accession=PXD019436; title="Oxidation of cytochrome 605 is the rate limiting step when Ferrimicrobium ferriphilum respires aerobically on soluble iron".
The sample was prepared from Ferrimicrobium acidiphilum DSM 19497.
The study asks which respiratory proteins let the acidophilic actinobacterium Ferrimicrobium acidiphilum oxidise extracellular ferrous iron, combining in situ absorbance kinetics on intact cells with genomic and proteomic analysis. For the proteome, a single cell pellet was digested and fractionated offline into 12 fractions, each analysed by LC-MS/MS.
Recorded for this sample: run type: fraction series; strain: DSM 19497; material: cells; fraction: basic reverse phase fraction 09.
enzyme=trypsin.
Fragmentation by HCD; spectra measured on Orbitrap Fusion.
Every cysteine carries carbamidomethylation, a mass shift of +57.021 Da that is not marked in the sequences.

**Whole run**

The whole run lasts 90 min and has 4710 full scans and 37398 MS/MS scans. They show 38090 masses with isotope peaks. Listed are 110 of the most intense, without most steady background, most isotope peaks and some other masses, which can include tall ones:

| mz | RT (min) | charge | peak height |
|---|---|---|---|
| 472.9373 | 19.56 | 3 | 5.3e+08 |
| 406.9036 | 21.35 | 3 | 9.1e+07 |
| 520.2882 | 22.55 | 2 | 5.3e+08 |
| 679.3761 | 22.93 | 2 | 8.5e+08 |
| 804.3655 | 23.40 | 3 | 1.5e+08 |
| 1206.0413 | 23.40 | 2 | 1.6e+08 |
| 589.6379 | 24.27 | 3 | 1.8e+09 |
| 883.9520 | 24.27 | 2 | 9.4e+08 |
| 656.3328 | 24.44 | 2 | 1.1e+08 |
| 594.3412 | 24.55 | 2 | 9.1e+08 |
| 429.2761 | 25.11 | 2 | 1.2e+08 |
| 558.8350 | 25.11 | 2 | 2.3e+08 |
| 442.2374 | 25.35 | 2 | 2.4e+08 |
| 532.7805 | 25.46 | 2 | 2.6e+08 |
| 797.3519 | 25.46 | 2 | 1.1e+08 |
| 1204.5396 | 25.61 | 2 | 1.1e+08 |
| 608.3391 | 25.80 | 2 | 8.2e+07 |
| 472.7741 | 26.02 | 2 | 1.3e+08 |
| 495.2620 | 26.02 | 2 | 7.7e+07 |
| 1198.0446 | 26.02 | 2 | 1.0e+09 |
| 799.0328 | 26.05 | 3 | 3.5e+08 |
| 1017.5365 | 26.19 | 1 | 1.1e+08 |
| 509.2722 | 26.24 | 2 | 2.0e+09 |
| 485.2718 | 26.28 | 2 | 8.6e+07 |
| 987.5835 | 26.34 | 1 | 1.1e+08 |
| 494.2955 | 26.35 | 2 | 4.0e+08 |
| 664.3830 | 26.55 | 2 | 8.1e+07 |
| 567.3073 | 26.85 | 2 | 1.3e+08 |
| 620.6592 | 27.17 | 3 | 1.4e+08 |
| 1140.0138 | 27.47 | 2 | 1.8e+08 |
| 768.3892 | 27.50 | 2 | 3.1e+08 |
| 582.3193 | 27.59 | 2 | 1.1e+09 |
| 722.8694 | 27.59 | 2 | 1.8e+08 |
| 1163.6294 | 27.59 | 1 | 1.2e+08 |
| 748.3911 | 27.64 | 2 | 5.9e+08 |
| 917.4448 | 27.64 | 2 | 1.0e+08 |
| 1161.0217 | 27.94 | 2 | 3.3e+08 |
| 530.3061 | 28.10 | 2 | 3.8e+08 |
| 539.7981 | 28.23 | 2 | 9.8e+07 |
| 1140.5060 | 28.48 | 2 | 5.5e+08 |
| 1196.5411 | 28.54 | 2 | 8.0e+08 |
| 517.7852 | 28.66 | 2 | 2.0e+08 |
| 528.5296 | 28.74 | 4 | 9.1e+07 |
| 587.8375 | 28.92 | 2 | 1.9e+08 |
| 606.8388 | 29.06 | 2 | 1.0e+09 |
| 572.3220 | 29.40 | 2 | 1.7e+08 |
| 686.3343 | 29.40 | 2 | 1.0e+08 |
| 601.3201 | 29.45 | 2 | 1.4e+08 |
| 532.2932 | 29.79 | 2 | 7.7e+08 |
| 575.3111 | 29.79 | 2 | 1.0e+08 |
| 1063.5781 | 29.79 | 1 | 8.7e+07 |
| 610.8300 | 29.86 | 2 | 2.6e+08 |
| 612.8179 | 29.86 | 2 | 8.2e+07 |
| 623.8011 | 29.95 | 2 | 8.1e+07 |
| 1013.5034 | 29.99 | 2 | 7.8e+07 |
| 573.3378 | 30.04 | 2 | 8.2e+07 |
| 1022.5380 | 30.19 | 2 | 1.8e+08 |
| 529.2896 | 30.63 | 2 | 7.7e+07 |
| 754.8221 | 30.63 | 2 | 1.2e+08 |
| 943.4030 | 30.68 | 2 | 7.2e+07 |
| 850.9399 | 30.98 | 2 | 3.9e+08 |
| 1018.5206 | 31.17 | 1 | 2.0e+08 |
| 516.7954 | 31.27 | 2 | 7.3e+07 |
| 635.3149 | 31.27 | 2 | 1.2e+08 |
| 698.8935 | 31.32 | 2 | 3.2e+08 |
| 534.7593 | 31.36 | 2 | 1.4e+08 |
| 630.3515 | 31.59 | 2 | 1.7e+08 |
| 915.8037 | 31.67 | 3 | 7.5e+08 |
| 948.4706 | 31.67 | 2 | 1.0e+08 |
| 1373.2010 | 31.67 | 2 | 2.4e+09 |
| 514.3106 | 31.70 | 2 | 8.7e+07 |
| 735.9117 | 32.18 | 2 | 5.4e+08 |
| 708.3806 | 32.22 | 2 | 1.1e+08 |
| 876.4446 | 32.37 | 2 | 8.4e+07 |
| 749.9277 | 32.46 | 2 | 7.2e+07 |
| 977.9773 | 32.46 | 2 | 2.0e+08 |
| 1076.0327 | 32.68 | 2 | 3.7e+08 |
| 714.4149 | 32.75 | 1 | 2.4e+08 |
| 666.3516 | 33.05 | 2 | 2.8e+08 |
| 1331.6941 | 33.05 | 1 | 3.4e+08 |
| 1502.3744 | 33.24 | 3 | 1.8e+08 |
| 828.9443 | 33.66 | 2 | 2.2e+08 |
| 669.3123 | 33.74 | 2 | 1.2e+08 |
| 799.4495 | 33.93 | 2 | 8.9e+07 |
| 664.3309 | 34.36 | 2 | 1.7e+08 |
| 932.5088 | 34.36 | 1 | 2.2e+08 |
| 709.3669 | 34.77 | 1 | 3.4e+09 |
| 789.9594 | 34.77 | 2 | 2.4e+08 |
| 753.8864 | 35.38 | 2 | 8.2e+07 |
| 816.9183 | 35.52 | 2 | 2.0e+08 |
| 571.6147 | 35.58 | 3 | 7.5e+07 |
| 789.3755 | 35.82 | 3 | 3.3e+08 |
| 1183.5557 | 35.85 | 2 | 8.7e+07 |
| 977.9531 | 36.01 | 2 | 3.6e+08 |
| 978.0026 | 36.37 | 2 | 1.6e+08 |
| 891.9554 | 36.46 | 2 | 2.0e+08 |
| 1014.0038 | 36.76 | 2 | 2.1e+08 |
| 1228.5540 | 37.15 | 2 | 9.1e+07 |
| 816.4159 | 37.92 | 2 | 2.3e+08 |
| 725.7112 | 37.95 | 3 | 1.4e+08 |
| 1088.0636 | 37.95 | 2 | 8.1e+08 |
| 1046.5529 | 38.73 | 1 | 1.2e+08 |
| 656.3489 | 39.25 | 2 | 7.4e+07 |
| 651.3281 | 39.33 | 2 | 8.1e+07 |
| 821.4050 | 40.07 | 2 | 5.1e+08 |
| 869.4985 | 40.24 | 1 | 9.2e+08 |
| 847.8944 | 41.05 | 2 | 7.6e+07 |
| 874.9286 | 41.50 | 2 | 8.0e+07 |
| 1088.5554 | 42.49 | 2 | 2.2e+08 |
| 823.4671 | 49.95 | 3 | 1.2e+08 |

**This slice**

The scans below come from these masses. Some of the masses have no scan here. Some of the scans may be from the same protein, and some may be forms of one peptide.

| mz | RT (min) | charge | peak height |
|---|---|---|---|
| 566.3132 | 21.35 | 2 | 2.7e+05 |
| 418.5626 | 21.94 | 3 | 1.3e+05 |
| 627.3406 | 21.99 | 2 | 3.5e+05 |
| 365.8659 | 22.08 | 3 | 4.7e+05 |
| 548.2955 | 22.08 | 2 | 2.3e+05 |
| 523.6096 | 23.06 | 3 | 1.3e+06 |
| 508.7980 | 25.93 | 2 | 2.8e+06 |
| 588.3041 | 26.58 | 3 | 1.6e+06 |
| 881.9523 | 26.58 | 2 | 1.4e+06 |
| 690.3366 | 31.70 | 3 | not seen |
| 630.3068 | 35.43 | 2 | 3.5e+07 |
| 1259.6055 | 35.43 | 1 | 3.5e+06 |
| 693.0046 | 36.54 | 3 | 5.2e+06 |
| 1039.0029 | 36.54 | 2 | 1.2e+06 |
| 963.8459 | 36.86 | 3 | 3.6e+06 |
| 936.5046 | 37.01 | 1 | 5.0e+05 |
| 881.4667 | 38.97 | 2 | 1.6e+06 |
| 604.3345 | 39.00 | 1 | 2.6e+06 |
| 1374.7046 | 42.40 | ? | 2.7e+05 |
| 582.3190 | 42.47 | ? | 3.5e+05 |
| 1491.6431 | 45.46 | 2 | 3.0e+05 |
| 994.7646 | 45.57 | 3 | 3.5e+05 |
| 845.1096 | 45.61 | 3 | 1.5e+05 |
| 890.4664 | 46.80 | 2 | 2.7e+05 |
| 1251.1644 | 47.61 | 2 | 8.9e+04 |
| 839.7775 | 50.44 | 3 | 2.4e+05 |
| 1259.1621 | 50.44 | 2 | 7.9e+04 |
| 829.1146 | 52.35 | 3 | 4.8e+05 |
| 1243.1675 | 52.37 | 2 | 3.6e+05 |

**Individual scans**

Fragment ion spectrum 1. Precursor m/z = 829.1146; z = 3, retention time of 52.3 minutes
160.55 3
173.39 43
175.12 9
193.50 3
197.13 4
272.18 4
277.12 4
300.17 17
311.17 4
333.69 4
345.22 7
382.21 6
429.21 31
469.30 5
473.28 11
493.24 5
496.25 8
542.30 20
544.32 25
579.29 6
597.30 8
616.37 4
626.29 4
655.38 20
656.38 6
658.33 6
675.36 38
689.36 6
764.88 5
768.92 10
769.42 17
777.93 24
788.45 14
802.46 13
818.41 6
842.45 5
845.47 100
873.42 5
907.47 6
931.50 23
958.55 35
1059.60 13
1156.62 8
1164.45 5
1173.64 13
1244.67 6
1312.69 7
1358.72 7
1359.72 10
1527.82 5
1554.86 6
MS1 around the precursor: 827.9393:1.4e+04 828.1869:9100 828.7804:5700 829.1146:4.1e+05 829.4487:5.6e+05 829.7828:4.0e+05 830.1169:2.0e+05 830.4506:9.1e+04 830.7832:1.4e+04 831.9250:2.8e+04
ID: IWELLFEPVNANTLGLMAQAVR [almost certain, 99%]
Protein: 25-like lysozyme (FEAC_09180, A0A0D8FVT8)
Peak labels: 175.12 y(1) | 197.13 int PV | 272.18 a(2) | 277.12 int FE | 300.17 b(2) | 311.17 int PVN | 345.22 y(3) | 382.21 int PVNA | 429.21 b(3) | 473.28 y(4) | 496.25 int PVNAN | 542.30 b(4) | 544.32 y(5) | 597.30 int PVNANT | 655.38 b(5) | 675.36 y(6) | 768.92 y(15)-H2O++ | 769.42 y(15)-NH3++ | 777.93 y(15)++ | 788.45 y(7) | 802.46 b(6) | 842.45 y(16)++ | 845.47 y(8) | 907.47 y(17)-NH3++ | 931.50 b(7) | 958.55 y(9) | 1059.60 y(10) | 1156.62 y(11)-NH3 | 1173.64 y(11) | 1312.69 b(11) | 1358.72 y(13) | 1359.72 y(13) iso1

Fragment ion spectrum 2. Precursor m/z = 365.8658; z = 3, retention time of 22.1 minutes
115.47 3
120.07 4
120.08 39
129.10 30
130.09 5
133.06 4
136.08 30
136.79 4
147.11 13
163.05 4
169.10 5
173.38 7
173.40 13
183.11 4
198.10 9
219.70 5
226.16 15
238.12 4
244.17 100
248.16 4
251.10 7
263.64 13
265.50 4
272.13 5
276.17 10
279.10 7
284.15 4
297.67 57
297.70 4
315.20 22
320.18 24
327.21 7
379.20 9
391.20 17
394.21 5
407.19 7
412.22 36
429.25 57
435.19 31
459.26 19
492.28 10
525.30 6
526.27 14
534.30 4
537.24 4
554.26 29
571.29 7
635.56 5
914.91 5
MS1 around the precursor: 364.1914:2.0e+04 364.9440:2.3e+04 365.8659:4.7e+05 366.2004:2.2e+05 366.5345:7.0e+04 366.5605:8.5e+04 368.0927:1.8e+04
ID: FKDYINAPK [almost certain, 99%]
Protein: Bifunctional (P)ppGpp synthase/hydrolase RelA (relA, A0A0D8FXI1)
Peak labels: 120.08 immonium F | 129.10 y(1)-H2O | 130.09 y(1)-NH3 | 136.08 immonium Y | 147.11 y(1) | 169.10 int AP | 226.16 y(2)-H2O | 244.17 y(2) | 251.10 int DY-CO | 276.17 b(2) | 279.10 int DY | 315.20 y(3) | 391.20 b(3) | 407.19 int KDY | 412.22 y(4)-NH3 | 429.25 y(4) | 525.30 y(5)-NH3 | 526.27 a(4) | 537.24 b(4)-NH3 | 554.26 b(4)

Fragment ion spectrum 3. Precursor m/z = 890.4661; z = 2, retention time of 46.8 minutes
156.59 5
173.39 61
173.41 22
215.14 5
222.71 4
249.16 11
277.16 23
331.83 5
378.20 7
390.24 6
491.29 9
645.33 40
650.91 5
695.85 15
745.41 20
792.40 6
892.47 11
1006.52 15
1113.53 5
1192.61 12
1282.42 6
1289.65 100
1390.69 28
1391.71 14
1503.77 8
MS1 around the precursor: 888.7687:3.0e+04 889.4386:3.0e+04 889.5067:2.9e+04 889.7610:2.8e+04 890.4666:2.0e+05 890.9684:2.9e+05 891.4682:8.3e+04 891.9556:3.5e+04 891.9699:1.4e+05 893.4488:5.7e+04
ID: YLITPWNFPLAMGTR [almost certain, 99%]
Protein: Succinate-semialdehyde dehydrogenase [NADP(+)] GabD (gabD2, A0A0D8FTL2)
Peak labels: 215.14 int IT | 249.16 a(2) | 277.16 b(2) | 390.24 b(3) | 491.29 b(4) | 645.33 y(11)++ | 695.85 y(12)++ | 745.41 y(7) | 892.47 y(8) | 1006.52 y(9) | 1192.61 y(10) | 1289.65 y(11) | 1390.69 y(12) | 1503.77 y(13)

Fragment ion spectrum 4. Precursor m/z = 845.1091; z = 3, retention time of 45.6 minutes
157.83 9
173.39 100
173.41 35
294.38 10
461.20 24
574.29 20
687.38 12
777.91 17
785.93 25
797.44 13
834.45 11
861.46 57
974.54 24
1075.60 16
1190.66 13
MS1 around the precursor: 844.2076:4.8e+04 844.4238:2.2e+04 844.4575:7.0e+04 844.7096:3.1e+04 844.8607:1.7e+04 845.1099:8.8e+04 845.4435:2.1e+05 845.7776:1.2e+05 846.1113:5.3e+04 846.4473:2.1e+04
ID: IW(diox)ELLFEPVNANTLGLM(ox)AQAVR [about even, 40%] / another sequence or form [about even, 60%]
Protein: 25-like lysozyme (FEAC_09180, A0A0D8FVT8), if the peptide is right
Peak labels: 461.20 b(3) | 574.29 b(4) | 687.38 b(5) | 785.93 y(15)++ | 834.45 b(6) | 861.46 y(8) | 974.54 y(9) | 1075.60 y(10)

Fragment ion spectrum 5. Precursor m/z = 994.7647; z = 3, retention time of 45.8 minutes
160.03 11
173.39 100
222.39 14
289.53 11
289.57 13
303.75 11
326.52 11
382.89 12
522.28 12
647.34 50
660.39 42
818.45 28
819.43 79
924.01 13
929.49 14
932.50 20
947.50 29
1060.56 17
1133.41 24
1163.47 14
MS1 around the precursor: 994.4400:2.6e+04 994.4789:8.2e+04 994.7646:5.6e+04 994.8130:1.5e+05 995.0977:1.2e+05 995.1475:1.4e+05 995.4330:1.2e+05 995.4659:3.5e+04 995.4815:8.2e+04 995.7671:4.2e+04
ID: SPFYCSDEFPEADFDDLESAPFAVAR [about even, 60%] / another sequence or form [about even, 40%]
Protein: DinB superfamily protein (FEAC_18290, A0A0D8FW37), if the peptide is right
Peak labels: 522.28 y(10)-NH3++ | 660.39 y(6) | 818.45 y(8) | 929.49 y(9)-H2O | 947.50 y(9) | 1060.56 y(10) | 1133.41 b(9)

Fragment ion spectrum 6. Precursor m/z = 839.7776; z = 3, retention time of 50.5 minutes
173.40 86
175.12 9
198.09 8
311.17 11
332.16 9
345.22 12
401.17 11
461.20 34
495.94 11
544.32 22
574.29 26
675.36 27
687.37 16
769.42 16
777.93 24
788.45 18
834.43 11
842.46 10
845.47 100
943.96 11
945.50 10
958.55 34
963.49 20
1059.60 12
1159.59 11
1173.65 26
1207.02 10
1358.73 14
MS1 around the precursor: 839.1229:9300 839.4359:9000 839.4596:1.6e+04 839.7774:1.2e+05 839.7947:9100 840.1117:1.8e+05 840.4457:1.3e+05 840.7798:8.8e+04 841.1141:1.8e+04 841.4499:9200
Relative to scan 1, this peptide measures about 31.99 Da heavier. Shared peaks include that scan's y(7), y(8), y(9), y(10), y(11), y(13), y(15)++ and y(16)++. Moved by the same mass: scan 1's b(2) to 332.16, b(3) to 461.20, b(4) to 574.29, b(5) to 687.37, b(6) to 834.43.
ID: IW(diox)ELLFEPVNANTLGLMAQAVR [highly likely, 90%]
Protein: 25-like lysozyme (FEAC_09180, A0A0D8FVT8)
Peak labels: 175.12 y(1) | 311.17 int PVN | 332.16 b(2) | 345.22 y(3) | 461.20 b(3) | 544.32 y(5) | 574.29 b(4) | 675.36 y(6) | 687.37 b(5) | 769.42 y(15)-NH3++ | 777.93 y(15)++ | 788.45 y(7) | 834.43 b(6) | 842.46 y(16)++ | 845.47 y(8) | 958.55 y(9) | 963.49 b(7) | 1059.60 y(10) | 1159.59 b(9) | 1173.65 y(11) | 1358.73 y(13)

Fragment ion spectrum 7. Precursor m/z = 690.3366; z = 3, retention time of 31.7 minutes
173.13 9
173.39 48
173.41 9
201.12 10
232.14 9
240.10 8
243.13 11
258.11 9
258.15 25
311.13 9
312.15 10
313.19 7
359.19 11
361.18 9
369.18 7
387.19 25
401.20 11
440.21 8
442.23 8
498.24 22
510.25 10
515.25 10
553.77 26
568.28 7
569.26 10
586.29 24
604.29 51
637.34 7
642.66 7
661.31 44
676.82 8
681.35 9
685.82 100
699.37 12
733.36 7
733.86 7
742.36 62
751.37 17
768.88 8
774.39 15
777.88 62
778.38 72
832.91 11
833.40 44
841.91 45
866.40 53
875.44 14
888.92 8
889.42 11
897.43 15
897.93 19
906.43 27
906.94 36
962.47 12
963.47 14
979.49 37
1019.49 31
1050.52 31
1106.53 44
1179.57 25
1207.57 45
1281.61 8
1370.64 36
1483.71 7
ID: SGLEQAIYTSGSTIYHEGR [almost certain, 99%]
Protein: DUF5666 domain-containing protein (FEAC_11710, A0A0D8FUU3)
Peak labels: 232.14 y(2) | 240.10 int EQ-H2O | 243.13 int LE | 258.11 int EQ | 258.15 b(3) | 313.19 int QAI | 359.19 a(4) | 361.18 y(3) | 369.18 b(4)-H2O | 387.19 b(4) | 442.23 int LEQA | 498.24 y(4) | 510.25 y(9)++ | 515.25 b(5) | 553.77 y(10)++ | 568.28 b(6)-H2O | 569.26 b(6)-NH3 | 586.29 b(6) | 604.29 y(11)++ | 661.31 y(5) | 676.82 y(12)-H2O++ | 685.82 y(12)++ | 699.37 b(7) | 733.36 y(13)-H2O++ | 733.86 y(13)-H2O++ iso1 | 742.36 y(13)++ | 768.88 y(14)-H2O++ | 774.39 y(6) | 777.88 y(14)++ | 778.38 y(14)++ iso1 | 832.91 y(15)-H2O++ | 833.40 y(15)-NH3++ | 841.91 y(15)++ | 875.44 y(7) | 897.43 y(16)-H2O++ | 897.93 y(16)-H2O++ iso1 | 906.43 y(16)++ | 906.94 y(16)++ iso1 | 962.47 y(8) | 963.47 b(9) | 1019.49 y(9) | 1106.53 y(10) | 1207.57 y(11) | 1370.64 y(12)

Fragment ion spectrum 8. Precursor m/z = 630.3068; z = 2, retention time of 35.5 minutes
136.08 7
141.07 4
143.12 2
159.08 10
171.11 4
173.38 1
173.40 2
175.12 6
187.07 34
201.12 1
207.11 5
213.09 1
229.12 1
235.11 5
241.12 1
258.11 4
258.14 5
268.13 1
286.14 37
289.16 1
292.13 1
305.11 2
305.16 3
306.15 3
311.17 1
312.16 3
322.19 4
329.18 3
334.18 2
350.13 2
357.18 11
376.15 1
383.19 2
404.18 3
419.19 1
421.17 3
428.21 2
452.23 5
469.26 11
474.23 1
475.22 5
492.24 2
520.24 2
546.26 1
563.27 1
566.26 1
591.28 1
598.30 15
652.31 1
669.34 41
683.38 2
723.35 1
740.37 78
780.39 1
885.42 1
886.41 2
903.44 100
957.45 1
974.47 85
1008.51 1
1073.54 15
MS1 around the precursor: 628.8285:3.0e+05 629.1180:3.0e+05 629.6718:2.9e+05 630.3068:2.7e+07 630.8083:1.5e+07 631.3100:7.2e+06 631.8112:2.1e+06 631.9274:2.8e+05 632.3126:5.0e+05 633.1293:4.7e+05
ID: GEVAYAAEFFR [almost certain, 99%]
Protein: Succinate-semialdehyde dehydrogenase [NADP(+)] GabD (gabD2, A0A0D8FTL2)
Peak labels: 136.08 immonium Y | 143.12 int VA-CO | 159.08 a(2) | 171.11 int VA | 175.12 y(1) | 187.07 b(2) | 201.12 int EV-CO | 207.11 int AY-CO | 229.12 int EV | 235.11 int AY | 258.14 a(3) | 268.13 b(3)-H2O | 286.14 b(3) | 305.16 y(2)-NH3 | 306.15 int AYA | 322.19 y(2) | 329.18 a(4) | 334.18 int VAY | 357.18 b(4) | 419.19 int AAEF | 452.23 y(7)++ | 469.26 y(3) | 520.24 b(5) | 591.28 b(6) | 598.30 y(4) | 652.31 y(5)-NH3 | 669.34 y(5) | 723.35 y(6)-NH3 | 740.37 y(6) | 885.42 y(7)-H2O | 886.41 y(7)-NH3 | 903.44 y(7) | 957.45 y(8)-NH3 | 974.47 y(8) | 1073.54 y(9)

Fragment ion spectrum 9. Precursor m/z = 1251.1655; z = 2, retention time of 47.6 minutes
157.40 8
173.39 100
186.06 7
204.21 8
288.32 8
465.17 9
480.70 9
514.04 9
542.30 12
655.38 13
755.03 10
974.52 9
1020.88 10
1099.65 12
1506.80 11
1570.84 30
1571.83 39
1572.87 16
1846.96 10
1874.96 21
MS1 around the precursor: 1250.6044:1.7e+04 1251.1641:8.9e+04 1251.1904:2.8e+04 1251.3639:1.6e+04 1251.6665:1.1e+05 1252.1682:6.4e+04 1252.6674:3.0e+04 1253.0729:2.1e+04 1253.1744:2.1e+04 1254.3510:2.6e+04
ID: IWELLFEPVNANTLGLM(ox)AQAVR [about even, 60%] / another sequence or form [about even, 40%]
Protein: 25-like lysozyme (FEAC_09180, A0A0D8FVT8), if the peptide is right
Peak labels: 542.30 b(4) | 655.38 b(5) | 1570.84 y(15) | 1571.83 y(15) iso1 | 1846.96 y(17)

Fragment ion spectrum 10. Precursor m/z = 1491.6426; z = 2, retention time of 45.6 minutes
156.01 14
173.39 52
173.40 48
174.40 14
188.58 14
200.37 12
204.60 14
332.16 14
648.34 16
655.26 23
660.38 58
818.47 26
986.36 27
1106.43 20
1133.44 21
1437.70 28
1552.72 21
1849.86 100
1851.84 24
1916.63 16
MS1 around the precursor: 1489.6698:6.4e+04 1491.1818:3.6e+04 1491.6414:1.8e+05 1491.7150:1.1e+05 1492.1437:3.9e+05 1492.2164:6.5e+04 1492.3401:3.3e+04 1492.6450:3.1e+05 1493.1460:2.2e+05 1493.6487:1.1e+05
ID: SPFYCSDEFPEADFDDLESAPFAVAR [highly likely, 90%]
Protein: DinB superfamily protein (FEAC_18290, A0A0D8FW37)
Peak labels: 332.16 b(3) | 655.26 b(5) | 660.38 y(6) | 818.47 y(8) | 986.36 b(8) | 1133.44 b(9) | 1437.70 y(13) | 1552.72 y(14) | 1849.86 y(17)

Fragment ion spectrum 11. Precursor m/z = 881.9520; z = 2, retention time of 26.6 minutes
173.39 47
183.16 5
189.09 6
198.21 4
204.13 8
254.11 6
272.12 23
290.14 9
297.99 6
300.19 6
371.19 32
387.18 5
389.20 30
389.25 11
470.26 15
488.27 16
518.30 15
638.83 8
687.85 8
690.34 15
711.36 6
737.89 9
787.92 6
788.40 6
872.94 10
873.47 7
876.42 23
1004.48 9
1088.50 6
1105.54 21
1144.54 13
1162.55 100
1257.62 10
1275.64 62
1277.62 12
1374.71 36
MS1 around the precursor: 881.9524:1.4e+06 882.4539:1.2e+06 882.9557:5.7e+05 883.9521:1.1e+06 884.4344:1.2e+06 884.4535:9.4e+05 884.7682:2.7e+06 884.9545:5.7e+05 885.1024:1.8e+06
ID: STTVVLGTQWGDEGKGK [almost certain, 99%]
Protein: Adenylosuccinate synthetase (purA, A0A0D8FY96)
Peak labels: 189.09 b(2) | 204.13 y(2) | 272.12 b(3)-H2O | 290.14 b(3) | 300.19 int TVV | 371.19 b(4)-H2O | 389.20 b(4) | 389.25 y(4) | 470.26 b(5)-H2O | 488.27 b(5) | 518.30 y(5) | 687.85 y(13)++ | 690.34 y(7) | 787.92 y(15)++ | 872.94 precursor-H2O++ | 876.42 y(8) | 1004.48 y(9) | 1088.50 y(10)-NH3 | 1105.54 y(10) | 1144.54 y(11)-H2O | 1162.55 y(11) | 1257.62 y(12)-H2O | 1275.64 y(12) | 1374.71 y(13)

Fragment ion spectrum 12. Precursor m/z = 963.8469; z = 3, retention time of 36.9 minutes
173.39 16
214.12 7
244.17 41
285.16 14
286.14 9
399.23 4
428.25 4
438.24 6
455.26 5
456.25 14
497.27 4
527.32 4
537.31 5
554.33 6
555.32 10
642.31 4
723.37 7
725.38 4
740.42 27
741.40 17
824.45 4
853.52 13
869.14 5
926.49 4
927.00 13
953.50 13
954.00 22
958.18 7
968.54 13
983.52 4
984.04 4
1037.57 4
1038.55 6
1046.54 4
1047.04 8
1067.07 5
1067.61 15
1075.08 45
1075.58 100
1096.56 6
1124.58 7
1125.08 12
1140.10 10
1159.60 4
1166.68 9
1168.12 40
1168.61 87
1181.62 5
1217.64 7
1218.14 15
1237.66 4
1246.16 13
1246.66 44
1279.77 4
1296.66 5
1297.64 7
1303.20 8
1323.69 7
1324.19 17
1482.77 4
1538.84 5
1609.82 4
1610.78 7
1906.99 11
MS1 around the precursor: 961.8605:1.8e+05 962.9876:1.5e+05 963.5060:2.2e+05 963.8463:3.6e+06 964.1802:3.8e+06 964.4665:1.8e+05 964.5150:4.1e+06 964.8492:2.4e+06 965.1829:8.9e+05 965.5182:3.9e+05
ID: VNALGVGQ(deam)PSIGQQ(deam)GSDIVVDLPGVKDPK [about even, 45%] / VNALGVGQ(deam)PSIGQ(deam)QGSDIVVDLPGVKDPK [about even, 40%] / another sequence or form [less likely, 15%]
The fragments leave the site open.
Protein: Protein translocase subunit SecD (secD, A0A0D8FXC6)
Peak labels (first sequence): 214.12 b(2) | 244.17 y(2) | 285.16 b(3) | 286.14 int VGQ(deam) | 438.24 b(5)-NH3 | 455.26 b(5) | 497.27 int PGVKD | 537.31 b(6)-NH3 | 554.33 b(6) | 723.37 b(8)-NH3 | 740.42 y(7) | 853.52 y(8) | 869.14 y(26)+++ | 927.00 y(18)++ | 958.18 precursor-NH3+++ | 968.54 y(9) | 983.52 y(19)++ | 1037.57 b(11) | 1067.07 y(21)-NH3++ | 1067.61 y(10) | 1075.58 y(21)++ | 1140.10 y(22)++ | 1159.60 y(23)-H2O++ | 1166.68 y(11) | 1168.61 y(23)++ | 1218.14 y(24)++ | 1237.66 y(25)-H2O++ | 1246.66 y(25)++ | 1279.77 y(12) | 1303.20 y(26)++ | 1323.69 b(27)++ | 1324.19 b(27)++ iso1 | 1538.84 y(15) | 1610.78 b(17)

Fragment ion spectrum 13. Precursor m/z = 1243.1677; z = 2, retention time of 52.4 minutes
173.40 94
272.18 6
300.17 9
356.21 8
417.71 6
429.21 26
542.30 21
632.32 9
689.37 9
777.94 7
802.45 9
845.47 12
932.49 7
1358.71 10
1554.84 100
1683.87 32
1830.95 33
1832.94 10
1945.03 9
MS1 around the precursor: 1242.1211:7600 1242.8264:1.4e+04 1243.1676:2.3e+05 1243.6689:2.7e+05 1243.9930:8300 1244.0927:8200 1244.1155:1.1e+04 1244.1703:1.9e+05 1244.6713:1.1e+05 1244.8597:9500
Same neutral mass as scan 1, at another charge and at about the same time. The peaks in common include scan 1's b(2), b(3), b(4), b(6), y(8), y(13) and y(15)++.
ID: IWELLFEPVNANTLGLMAQAVR [highly likely, 90%]
Protein: 25-like lysozyme (FEAC_09180, A0A0D8FVT8)
Peak labels: 272.18 a(2) | 300.17 b(2) | 429.21 b(3) | 542.30 b(4) | 777.94 y(15)++ | 802.45 b(6) | 845.47 y(8) | 1358.71 y(13) | 1554.84 y(15) | 1683.87 y(16) | 1830.95 y(17)

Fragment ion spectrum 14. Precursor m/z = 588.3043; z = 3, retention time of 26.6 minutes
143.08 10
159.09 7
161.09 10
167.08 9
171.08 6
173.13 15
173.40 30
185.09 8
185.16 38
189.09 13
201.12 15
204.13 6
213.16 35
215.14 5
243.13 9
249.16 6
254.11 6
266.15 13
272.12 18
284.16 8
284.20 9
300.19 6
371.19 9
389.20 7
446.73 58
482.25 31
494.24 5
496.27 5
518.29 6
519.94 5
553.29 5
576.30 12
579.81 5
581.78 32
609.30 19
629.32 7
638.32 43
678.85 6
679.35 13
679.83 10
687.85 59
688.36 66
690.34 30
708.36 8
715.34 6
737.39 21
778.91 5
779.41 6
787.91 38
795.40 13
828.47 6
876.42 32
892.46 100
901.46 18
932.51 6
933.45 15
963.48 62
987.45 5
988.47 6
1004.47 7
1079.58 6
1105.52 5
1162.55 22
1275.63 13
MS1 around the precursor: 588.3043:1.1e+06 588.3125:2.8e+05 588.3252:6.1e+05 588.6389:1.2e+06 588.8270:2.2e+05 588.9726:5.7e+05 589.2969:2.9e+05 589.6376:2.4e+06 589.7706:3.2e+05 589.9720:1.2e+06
The same neutral mass as scan 11, at another charge and at about the same time. Shared peaks include scan 11's y(7), y(8), y(9), y(10), y(11), y(12), y(13)++ and y(15)++.
ID: STTVVLGTQWGDEGKGK [almost certain, 99%]
Protein: Adenylosuccinate synthetase (purA, A0A0D8FY96)
Peak labels: 159.09 immonium W | 161.09 a(2) | 171.08 b(2)-H2O | 189.09 b(2) | 204.13 y(2) | 272.12 b(3)-H2O | 300.19 int TVV | 371.19 b(4)-H2O | 389.20 b(4) | 518.29 y(5) | 581.78 y(11)++ | 629.32 y(12)-H2O++ | 638.32 y(12)++ | 678.85 y(13)-H2O++ | 679.35 y(13)-NH3++ | 687.85 y(13)++ | 688.36 y(13)++ iso1 | 690.34 y(7) | 737.39 y(14)++ | 778.91 y(15)-H2O++ | 779.41 y(15)-NH3++ | 787.91 y(15)++ | 876.42 y(8) | 987.45 y(9)-NH3 | 1004.47 y(9) | 1105.52 y(10) | 1162.55 y(11) | 1275.63 y(12)

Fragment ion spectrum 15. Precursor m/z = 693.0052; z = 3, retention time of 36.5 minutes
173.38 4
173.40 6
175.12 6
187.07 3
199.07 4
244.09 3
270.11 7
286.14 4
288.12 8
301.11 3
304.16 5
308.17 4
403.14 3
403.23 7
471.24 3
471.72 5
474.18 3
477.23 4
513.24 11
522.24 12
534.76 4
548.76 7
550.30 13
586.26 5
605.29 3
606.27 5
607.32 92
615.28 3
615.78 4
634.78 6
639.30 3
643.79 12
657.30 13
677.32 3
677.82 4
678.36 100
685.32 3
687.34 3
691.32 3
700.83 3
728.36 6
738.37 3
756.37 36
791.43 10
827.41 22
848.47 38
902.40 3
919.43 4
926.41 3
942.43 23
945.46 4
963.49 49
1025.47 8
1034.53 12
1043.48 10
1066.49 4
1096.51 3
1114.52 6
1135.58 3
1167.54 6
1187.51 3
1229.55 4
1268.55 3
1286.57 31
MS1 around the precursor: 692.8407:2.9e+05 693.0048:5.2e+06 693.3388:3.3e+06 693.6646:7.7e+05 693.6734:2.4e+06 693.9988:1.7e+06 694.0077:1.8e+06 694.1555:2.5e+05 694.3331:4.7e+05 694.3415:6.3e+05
ID: GLHYDAVADTADGLAGFVER [almost certain, 99%]
Protein: Adenosylcobinamide-GDP ribazoletransferase (cobS, A0A0D8FVB5)
Peak labels: 175.12 y(1) | 187.07 int DA | 244.09 int ADG | 270.11 int ADT-H2O | 286.14 int DAV | 288.12 int ADT | 304.16 y(2) | 308.17 b(3) | 403.14 int DTAD | 403.23 y(3) | 471.24 b(4) | 471.72 b(9)++ | 513.24 b(10)-H2O++ | 522.24 b(10)++ | 548.76 b(11)-H2O++ | 550.30 y(4) | 586.26 b(5) | 606.27 b(12)-H2O++ | 607.32 y(5) | 615.28 b(12)++ | 615.78 b(12)++ iso1 | 634.78 b(13)-H2O++ | 639.30 b(6)-H2O | 643.79 b(13)++ | 657.30 b(6) | 678.36 y(6) | 687.34 precursor-NH3+++ | 691.32 b(14)-H2O++ | 738.37 b(7)-H2O | 756.37 b(7) | 827.41 b(8) | 848.47 y(8) | 942.43 b(9) | 963.49 y(9) | 1025.47 b(10)-H2O | 1034.53 y(10) | 1043.48 b(10) | 1096.51 b(11)-H2O | 1114.52 b(11) | 1135.58 y(11) | 1229.55 b(12) | 1268.55 b(13)-H2O | 1286.57 b(13)

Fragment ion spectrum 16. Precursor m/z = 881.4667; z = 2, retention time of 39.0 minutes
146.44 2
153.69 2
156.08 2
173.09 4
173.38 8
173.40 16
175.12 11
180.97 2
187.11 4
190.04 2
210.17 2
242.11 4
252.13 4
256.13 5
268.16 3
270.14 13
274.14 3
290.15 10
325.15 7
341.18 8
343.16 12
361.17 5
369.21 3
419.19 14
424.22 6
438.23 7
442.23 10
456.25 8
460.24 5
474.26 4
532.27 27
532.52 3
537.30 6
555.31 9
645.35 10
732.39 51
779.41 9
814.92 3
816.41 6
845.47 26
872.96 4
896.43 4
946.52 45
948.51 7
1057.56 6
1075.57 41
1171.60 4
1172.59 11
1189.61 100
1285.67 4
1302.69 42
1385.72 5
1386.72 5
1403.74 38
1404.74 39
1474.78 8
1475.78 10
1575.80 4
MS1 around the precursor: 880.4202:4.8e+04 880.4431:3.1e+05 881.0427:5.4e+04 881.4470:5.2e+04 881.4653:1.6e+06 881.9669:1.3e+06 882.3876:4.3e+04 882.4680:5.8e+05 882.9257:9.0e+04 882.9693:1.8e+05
ID: VSTATLNETISIIQ(deam)N(deam)R [almost certain, 99%]
Protein: Protein translocase subunit SecD (secD, A0A0D8FXC6)
Peak labels: 173.09 int TA | 175.12 y(1) | 187.11 b(2) | 256.13 int TAT-H2O | 270.14 b(3)-H2O | 274.14 int TAT | 290.15 y(2) | 341.18 b(4)-H2O | 361.17 int STAT | 419.19 y(3) | 442.23 b(5)-H2O | 460.24 b(5) | 532.27 y(4) | 555.31 b(6)-H2O | 645.35 y(5) | 732.39 y(6) | 779.41 y(14)-H2O++ | 816.41 b(8) | 845.47 y(7) | 872.96 precursor-NH3++ | 946.52 y(8) | 1057.56 y(9)-H2O | 1075.57 y(9) | 1171.60 y(10)-H2O | 1172.59 y(10)-NH3 | 1189.61 y(10) | 1285.67 y(11)-NH3 | 1302.69 y(11) | 1385.72 y(12)-H2O | 1386.72 y(12)-NH3 | 1403.74 y(12) | 1404.74 y(12) iso1 | 1474.78 y(13) | 1475.78 y(13) iso1

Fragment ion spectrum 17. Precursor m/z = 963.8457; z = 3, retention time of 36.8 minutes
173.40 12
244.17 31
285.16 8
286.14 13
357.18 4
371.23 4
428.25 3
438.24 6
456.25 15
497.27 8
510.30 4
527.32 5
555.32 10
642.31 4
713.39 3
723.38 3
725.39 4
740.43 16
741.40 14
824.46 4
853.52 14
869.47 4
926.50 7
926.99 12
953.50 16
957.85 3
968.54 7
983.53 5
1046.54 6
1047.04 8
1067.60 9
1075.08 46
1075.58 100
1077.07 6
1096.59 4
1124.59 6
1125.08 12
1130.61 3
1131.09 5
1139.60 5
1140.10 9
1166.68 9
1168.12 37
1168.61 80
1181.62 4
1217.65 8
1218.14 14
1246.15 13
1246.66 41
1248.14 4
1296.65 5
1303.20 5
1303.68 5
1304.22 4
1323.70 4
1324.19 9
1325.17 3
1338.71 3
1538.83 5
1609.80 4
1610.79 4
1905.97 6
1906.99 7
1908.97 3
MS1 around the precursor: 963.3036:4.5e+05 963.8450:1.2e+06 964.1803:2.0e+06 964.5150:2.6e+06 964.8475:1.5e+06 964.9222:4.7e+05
ID: VN(deam)ALGVGQPSIGQQ(deam)GSDIVVDLPGVKDPK [less likely, 35%] / VN(deam)ALGVGQPSIGQ(deam)QGSDIVVDLPGVKDPK [less likely, 35%] / VN(deam)ALGVGQ(deam)PSIGQQGSDIVVDLPGVKDPK [less likely, 20%]
The fragments leave the site open.
Protein: Protein translocase subunit SecD (secD, A0A0D8FXC6)
Peak labels (first sequence): 244.17 y(2) | 285.16 int VGQ | 286.14 b(3) | 357.18 int N(deam)ALG | 428.25 a(5) | 438.24 b(5)-H2O | 456.25 b(5) | 497.27 int PGVKD | 527.32 a(6) | 555.32 b(6) | 723.38 b(8)-NH3 | 740.43 y(7) | 741.40 y(14)++ | 853.52 y(8) | 926.99 y(18)++ | 957.85 precursor-H2O+++ | 968.54 y(9) | 983.53 y(19)++ | 1067.60 y(10) | 1075.58 y(21)++ | 1130.61 y(22)-H2O++ | 1131.09 y(22)-NH3++ | 1139.60 y(22)++ | 1140.10 y(22)++ iso1 | 1166.68 y(11) | 1168.12 y(23)++ | 1168.61 y(23)++ iso1 | 1217.65 y(24)++ | 1218.14 y(24)++ iso1 | 1246.15 y(25)++ | 1323.70 b(27)++ | 1324.19 b(27)++ iso1 | 1538.83 y(15) | 1610.79 b(17)

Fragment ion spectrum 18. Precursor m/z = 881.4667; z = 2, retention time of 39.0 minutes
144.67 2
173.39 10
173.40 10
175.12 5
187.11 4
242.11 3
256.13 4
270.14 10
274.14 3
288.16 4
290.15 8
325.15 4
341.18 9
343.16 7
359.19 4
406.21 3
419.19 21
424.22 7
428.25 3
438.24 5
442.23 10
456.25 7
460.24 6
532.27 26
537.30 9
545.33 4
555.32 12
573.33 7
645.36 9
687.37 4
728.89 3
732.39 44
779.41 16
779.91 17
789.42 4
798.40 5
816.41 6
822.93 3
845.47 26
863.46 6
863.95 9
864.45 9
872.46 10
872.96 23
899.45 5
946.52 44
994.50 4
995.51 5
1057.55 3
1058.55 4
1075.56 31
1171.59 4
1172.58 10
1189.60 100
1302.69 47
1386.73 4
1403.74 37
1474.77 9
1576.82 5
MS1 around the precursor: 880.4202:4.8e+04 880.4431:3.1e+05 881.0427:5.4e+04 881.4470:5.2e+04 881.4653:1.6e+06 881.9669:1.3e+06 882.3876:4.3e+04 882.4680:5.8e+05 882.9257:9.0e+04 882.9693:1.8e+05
The same precursor as scan 16 and at about the same time. Shared peaks include that scan's y(6), y(7), y(8), y(9), y(10), y(11), y(12) and y(13).
ID: VSTATLNETISIIQ(deam)N(deam)R [almost certain, 99%]
Protein: Protein translocase subunit SecD (secD, A0A0D8FXC6)
Peak labels: 175.12 y(1) | 187.11 b(2) | 256.13 int TAT-H2O | 270.14 b(3)-H2O | 274.14 int TAT | 288.16 b(3) | 290.15 y(2) | 341.18 b(4)-H2O | 359.19 b(4) | 419.19 y(3) | 442.23 b(5)-H2O | 460.24 b(5) | 532.27 y(4) | 545.33 a(6) | 555.32 b(6)-H2O | 573.33 b(6) | 645.36 y(5) | 687.37 b(7) | 728.89 y(13)-H2O++ | 732.39 y(6) | 779.41 y(14)-H2O++ | 779.91 y(14)-H2O++ iso1 | 798.40 b(8)-H2O | 816.41 b(8) | 822.93 y(15)-H2O++ | 845.47 y(7) | 872.46 precursor-H2O++ | 899.45 b(9)-H2O | 946.52 y(8) | 1057.55 y(9)-H2O | 1058.55 y(9)-H2O iso1 | 1075.56 y(9) | 1171.59 y(10)-H2O | 1172.58 y(10)-NH3 | 1189.60 y(10) | 1302.69 y(11) | 1403.74 y(12) | 1474.77 y(13)

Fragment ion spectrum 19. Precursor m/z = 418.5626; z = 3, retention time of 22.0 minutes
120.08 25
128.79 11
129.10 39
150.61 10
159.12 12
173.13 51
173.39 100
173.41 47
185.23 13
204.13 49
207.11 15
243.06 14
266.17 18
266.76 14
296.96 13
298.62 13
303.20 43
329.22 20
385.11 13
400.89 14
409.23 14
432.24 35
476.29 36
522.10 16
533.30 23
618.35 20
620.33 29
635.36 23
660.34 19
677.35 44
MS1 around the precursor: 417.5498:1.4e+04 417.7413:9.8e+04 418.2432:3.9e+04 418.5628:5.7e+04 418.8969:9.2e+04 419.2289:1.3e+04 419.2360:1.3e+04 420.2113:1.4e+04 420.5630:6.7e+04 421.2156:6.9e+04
ID: KLSFTGSTEVGK [almost certain, 99%]
Protein: Succinate-semialdehyde dehydrogenase [NADP(+)] GabD (gabD2, A0A0D8FTL2)
Peak labels: 120.08 immonium F | 129.10 y(1)-H2O | 204.13 y(2) | 303.20 y(3) | 329.22 b(3) | 432.24 y(4) | 476.29 b(4) | 533.30 y(5) | 620.33 y(6) | 677.35 y(7)

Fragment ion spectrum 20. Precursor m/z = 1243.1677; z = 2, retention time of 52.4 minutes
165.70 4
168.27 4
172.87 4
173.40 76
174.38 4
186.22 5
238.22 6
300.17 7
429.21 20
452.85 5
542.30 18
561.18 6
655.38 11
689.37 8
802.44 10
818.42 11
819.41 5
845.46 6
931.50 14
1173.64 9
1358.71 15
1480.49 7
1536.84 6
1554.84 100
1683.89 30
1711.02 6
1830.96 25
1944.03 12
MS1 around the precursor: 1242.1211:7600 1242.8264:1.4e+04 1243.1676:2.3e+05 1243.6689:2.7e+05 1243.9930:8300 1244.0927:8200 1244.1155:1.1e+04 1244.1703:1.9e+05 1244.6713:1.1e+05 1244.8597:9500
The same precursor as scan 13 and at about the same time. Recurring here: that scan's b(3), b(4), b(6), y(8), y(13), y(15), y(16) and y(17).
ID: IWELLFEPVNANTLGLMAQAVR [highly likely, 90%]
Protein: 25-like lysozyme (FEAC_09180, A0A0D8FVT8)
Peak labels: 300.17 b(2) | 429.21 b(3) | 542.30 b(4) | 655.38 b(5) | 802.44 b(6) | 845.46 y(8) | 931.50 b(7) | 1173.64 y(11) | 1358.71 y(13) | 1536.84 y(15)-H2O | 1554.84 y(15) | 1683.89 y(16) | 1830.96 y(17) | 1944.03 y(18)

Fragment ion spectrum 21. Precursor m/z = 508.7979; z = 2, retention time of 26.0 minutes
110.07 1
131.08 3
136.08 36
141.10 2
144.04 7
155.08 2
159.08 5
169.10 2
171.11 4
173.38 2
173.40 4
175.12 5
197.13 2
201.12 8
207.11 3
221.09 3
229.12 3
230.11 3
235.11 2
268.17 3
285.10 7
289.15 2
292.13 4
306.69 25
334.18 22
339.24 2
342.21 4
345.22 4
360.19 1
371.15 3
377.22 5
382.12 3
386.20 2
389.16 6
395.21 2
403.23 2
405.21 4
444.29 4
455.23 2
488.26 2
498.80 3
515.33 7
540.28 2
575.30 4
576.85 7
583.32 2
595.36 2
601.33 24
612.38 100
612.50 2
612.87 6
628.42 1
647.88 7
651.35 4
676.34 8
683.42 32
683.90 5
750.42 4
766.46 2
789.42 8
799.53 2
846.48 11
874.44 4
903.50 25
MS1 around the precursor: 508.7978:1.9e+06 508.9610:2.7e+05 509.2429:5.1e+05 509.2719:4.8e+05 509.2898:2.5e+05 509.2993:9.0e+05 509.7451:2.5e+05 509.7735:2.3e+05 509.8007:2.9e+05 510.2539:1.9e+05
ID: LGYAPAVVAR [almost certain, 99%]
Protein: Pseudomonalisin (pcp2, A0A0D8FUU4)
Peak labels: 136.08 immonium Y | 141.10 int AP-CO | 169.10 int AP | 171.11 b(2) | 175.12 y(1) | 207.11 int YA-CO | 221.09 int GY | 235.11 int YA | 268.17 int PAV | 292.13 int GYA | 306.69 y(6)++ | 334.18 b(3) | 342.21 y(7)++ | 345.22 y(3) | 377.22 a(4) | 405.21 b(4) | 444.29 y(4) | 515.33 y(5) | 612.38 y(6) | 683.42 y(7) | 846.48 y(8) | 903.50 y(9)

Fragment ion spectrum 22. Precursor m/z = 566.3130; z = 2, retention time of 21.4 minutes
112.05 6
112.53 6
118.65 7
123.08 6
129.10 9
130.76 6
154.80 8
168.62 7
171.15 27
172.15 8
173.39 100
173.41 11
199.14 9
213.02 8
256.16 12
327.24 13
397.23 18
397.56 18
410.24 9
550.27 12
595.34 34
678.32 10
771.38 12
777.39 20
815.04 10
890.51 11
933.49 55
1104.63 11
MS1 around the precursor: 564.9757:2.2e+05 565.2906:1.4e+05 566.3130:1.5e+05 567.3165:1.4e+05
ID: VVGVVQGQMSK [almost certain, 99%]
Protein: Thiol-disulfide oxidoreductase ResA (resA, A0A0D8FRP4)
Peak labels: 129.10 y(1)-H2O | 171.15 a(2) | 199.14 b(2) | 256.16 b(3) | 550.27 y(5) | 678.32 y(6) | 777.39 y(7) | 933.49 y(9)

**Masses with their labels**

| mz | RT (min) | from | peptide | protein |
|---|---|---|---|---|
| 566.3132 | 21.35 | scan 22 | VVGVVQGQMSK | resA |
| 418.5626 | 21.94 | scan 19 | KLSFTGSTEVGK | gabD2 |
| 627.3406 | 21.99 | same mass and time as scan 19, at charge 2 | KLSFTGSTEVGK | gabD2 |
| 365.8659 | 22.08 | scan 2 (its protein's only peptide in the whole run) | FKDYINAPK | relA (rests on one peptide) |
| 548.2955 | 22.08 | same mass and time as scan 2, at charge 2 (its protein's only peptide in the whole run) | FKDYINAPK | relA (rests on one peptide) |
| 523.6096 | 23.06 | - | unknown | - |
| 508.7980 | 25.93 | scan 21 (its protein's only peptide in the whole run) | LGYAPAVVAR | pcp2 (rests on one peptide) |
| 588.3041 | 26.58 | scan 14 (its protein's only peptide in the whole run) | STTVVLGTQWGDEGKGK | purA (rests on one peptide) |
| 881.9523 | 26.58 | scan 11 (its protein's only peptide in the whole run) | STTVVLGTQWGDEGKGK | purA (rests on one peptide) |
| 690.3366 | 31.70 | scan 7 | SGLEQAIYTSGSTIYHEGR | DUF5666 domain-containing protein (A0A0D8FUU3) |
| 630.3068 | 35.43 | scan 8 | GEVAYAAEFFR | gabD2 |
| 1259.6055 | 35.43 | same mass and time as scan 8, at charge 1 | GEVAYAAEFFR | gabD2 |
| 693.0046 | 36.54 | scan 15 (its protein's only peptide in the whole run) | GLHYDAVADTADGLAGFVER | cobS (rests on one peptide) |
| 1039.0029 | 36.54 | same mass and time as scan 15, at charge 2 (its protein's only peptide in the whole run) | GLHYDAVADTADGLAGFVER | cobS (rests on one peptide) |
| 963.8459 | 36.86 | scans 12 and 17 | VNALGVGQ(deam)PSIGQQ(deam)GSDIVVDLPGVKDPK (site uncertain) | secD |
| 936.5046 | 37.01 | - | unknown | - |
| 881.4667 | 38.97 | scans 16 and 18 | VSTATLNETISIIQ(deam)N(deam)R | secD |
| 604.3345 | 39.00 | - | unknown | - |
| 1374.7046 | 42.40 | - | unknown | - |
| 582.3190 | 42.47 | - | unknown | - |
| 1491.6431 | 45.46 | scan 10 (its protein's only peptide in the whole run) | SPFYCSDEFPEADFDDLESAPFAVAR | DinB superfamily protein (A0A0D8FW37) (rests on one peptide) |
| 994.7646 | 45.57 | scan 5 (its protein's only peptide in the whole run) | SPFYCSDEFPEADFDDLESAPFAVAR (uncertain) | DinB superfamily protein (A0A0D8FW37), if the peptide is right (rests on one peptide) |
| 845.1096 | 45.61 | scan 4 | IW(diox)ELLFEPVNANTLGLM(ox)AQAVR (only a guess) | 25-like lysozyme (A0A0D8FVT8), if the peptide is right |
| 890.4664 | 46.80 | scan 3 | YLITPWNFPLAMGTR | gabD2 |
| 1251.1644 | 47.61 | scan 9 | IWELLFEPVNANTLGLM(ox)AQAVR (uncertain) | 25-like lysozyme (A0A0D8FVT8), if the peptide is right |
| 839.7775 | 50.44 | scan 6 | IW(diox)ELLFEPVNANTLGLMAQAVR | 25-like lysozyme (A0A0D8FVT8) |
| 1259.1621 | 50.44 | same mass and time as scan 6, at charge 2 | IW(diox)ELLFEPVNANTLGLMAQAVR | 25-like lysozyme (A0A0D8FVT8) |
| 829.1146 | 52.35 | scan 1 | IWELLFEPVNANTLGLMAQAVR | 25-like lysozyme (A0A0D8FVT8) |
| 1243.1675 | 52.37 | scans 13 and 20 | IWELLFEPVNANTLGLMAQAVR | 25-like lysozyme (A0A0D8FVT8) |

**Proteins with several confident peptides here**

- Scans 3, 8 and 19: 3 peptides of Succinate-semialdehyde dehydrogenase [NADP(+)] GabD (gabD2, A0A0D8FTL2). These scans cover residues 112-122, 156-170 and 234-245 of its 489 residues.
- Scans 12, 16, 17 and 18: 2 peptides of Protein translocase subunit SecD (secD, A0A0D8FXC6). These scans cover residues 51-95 of its 500 residues.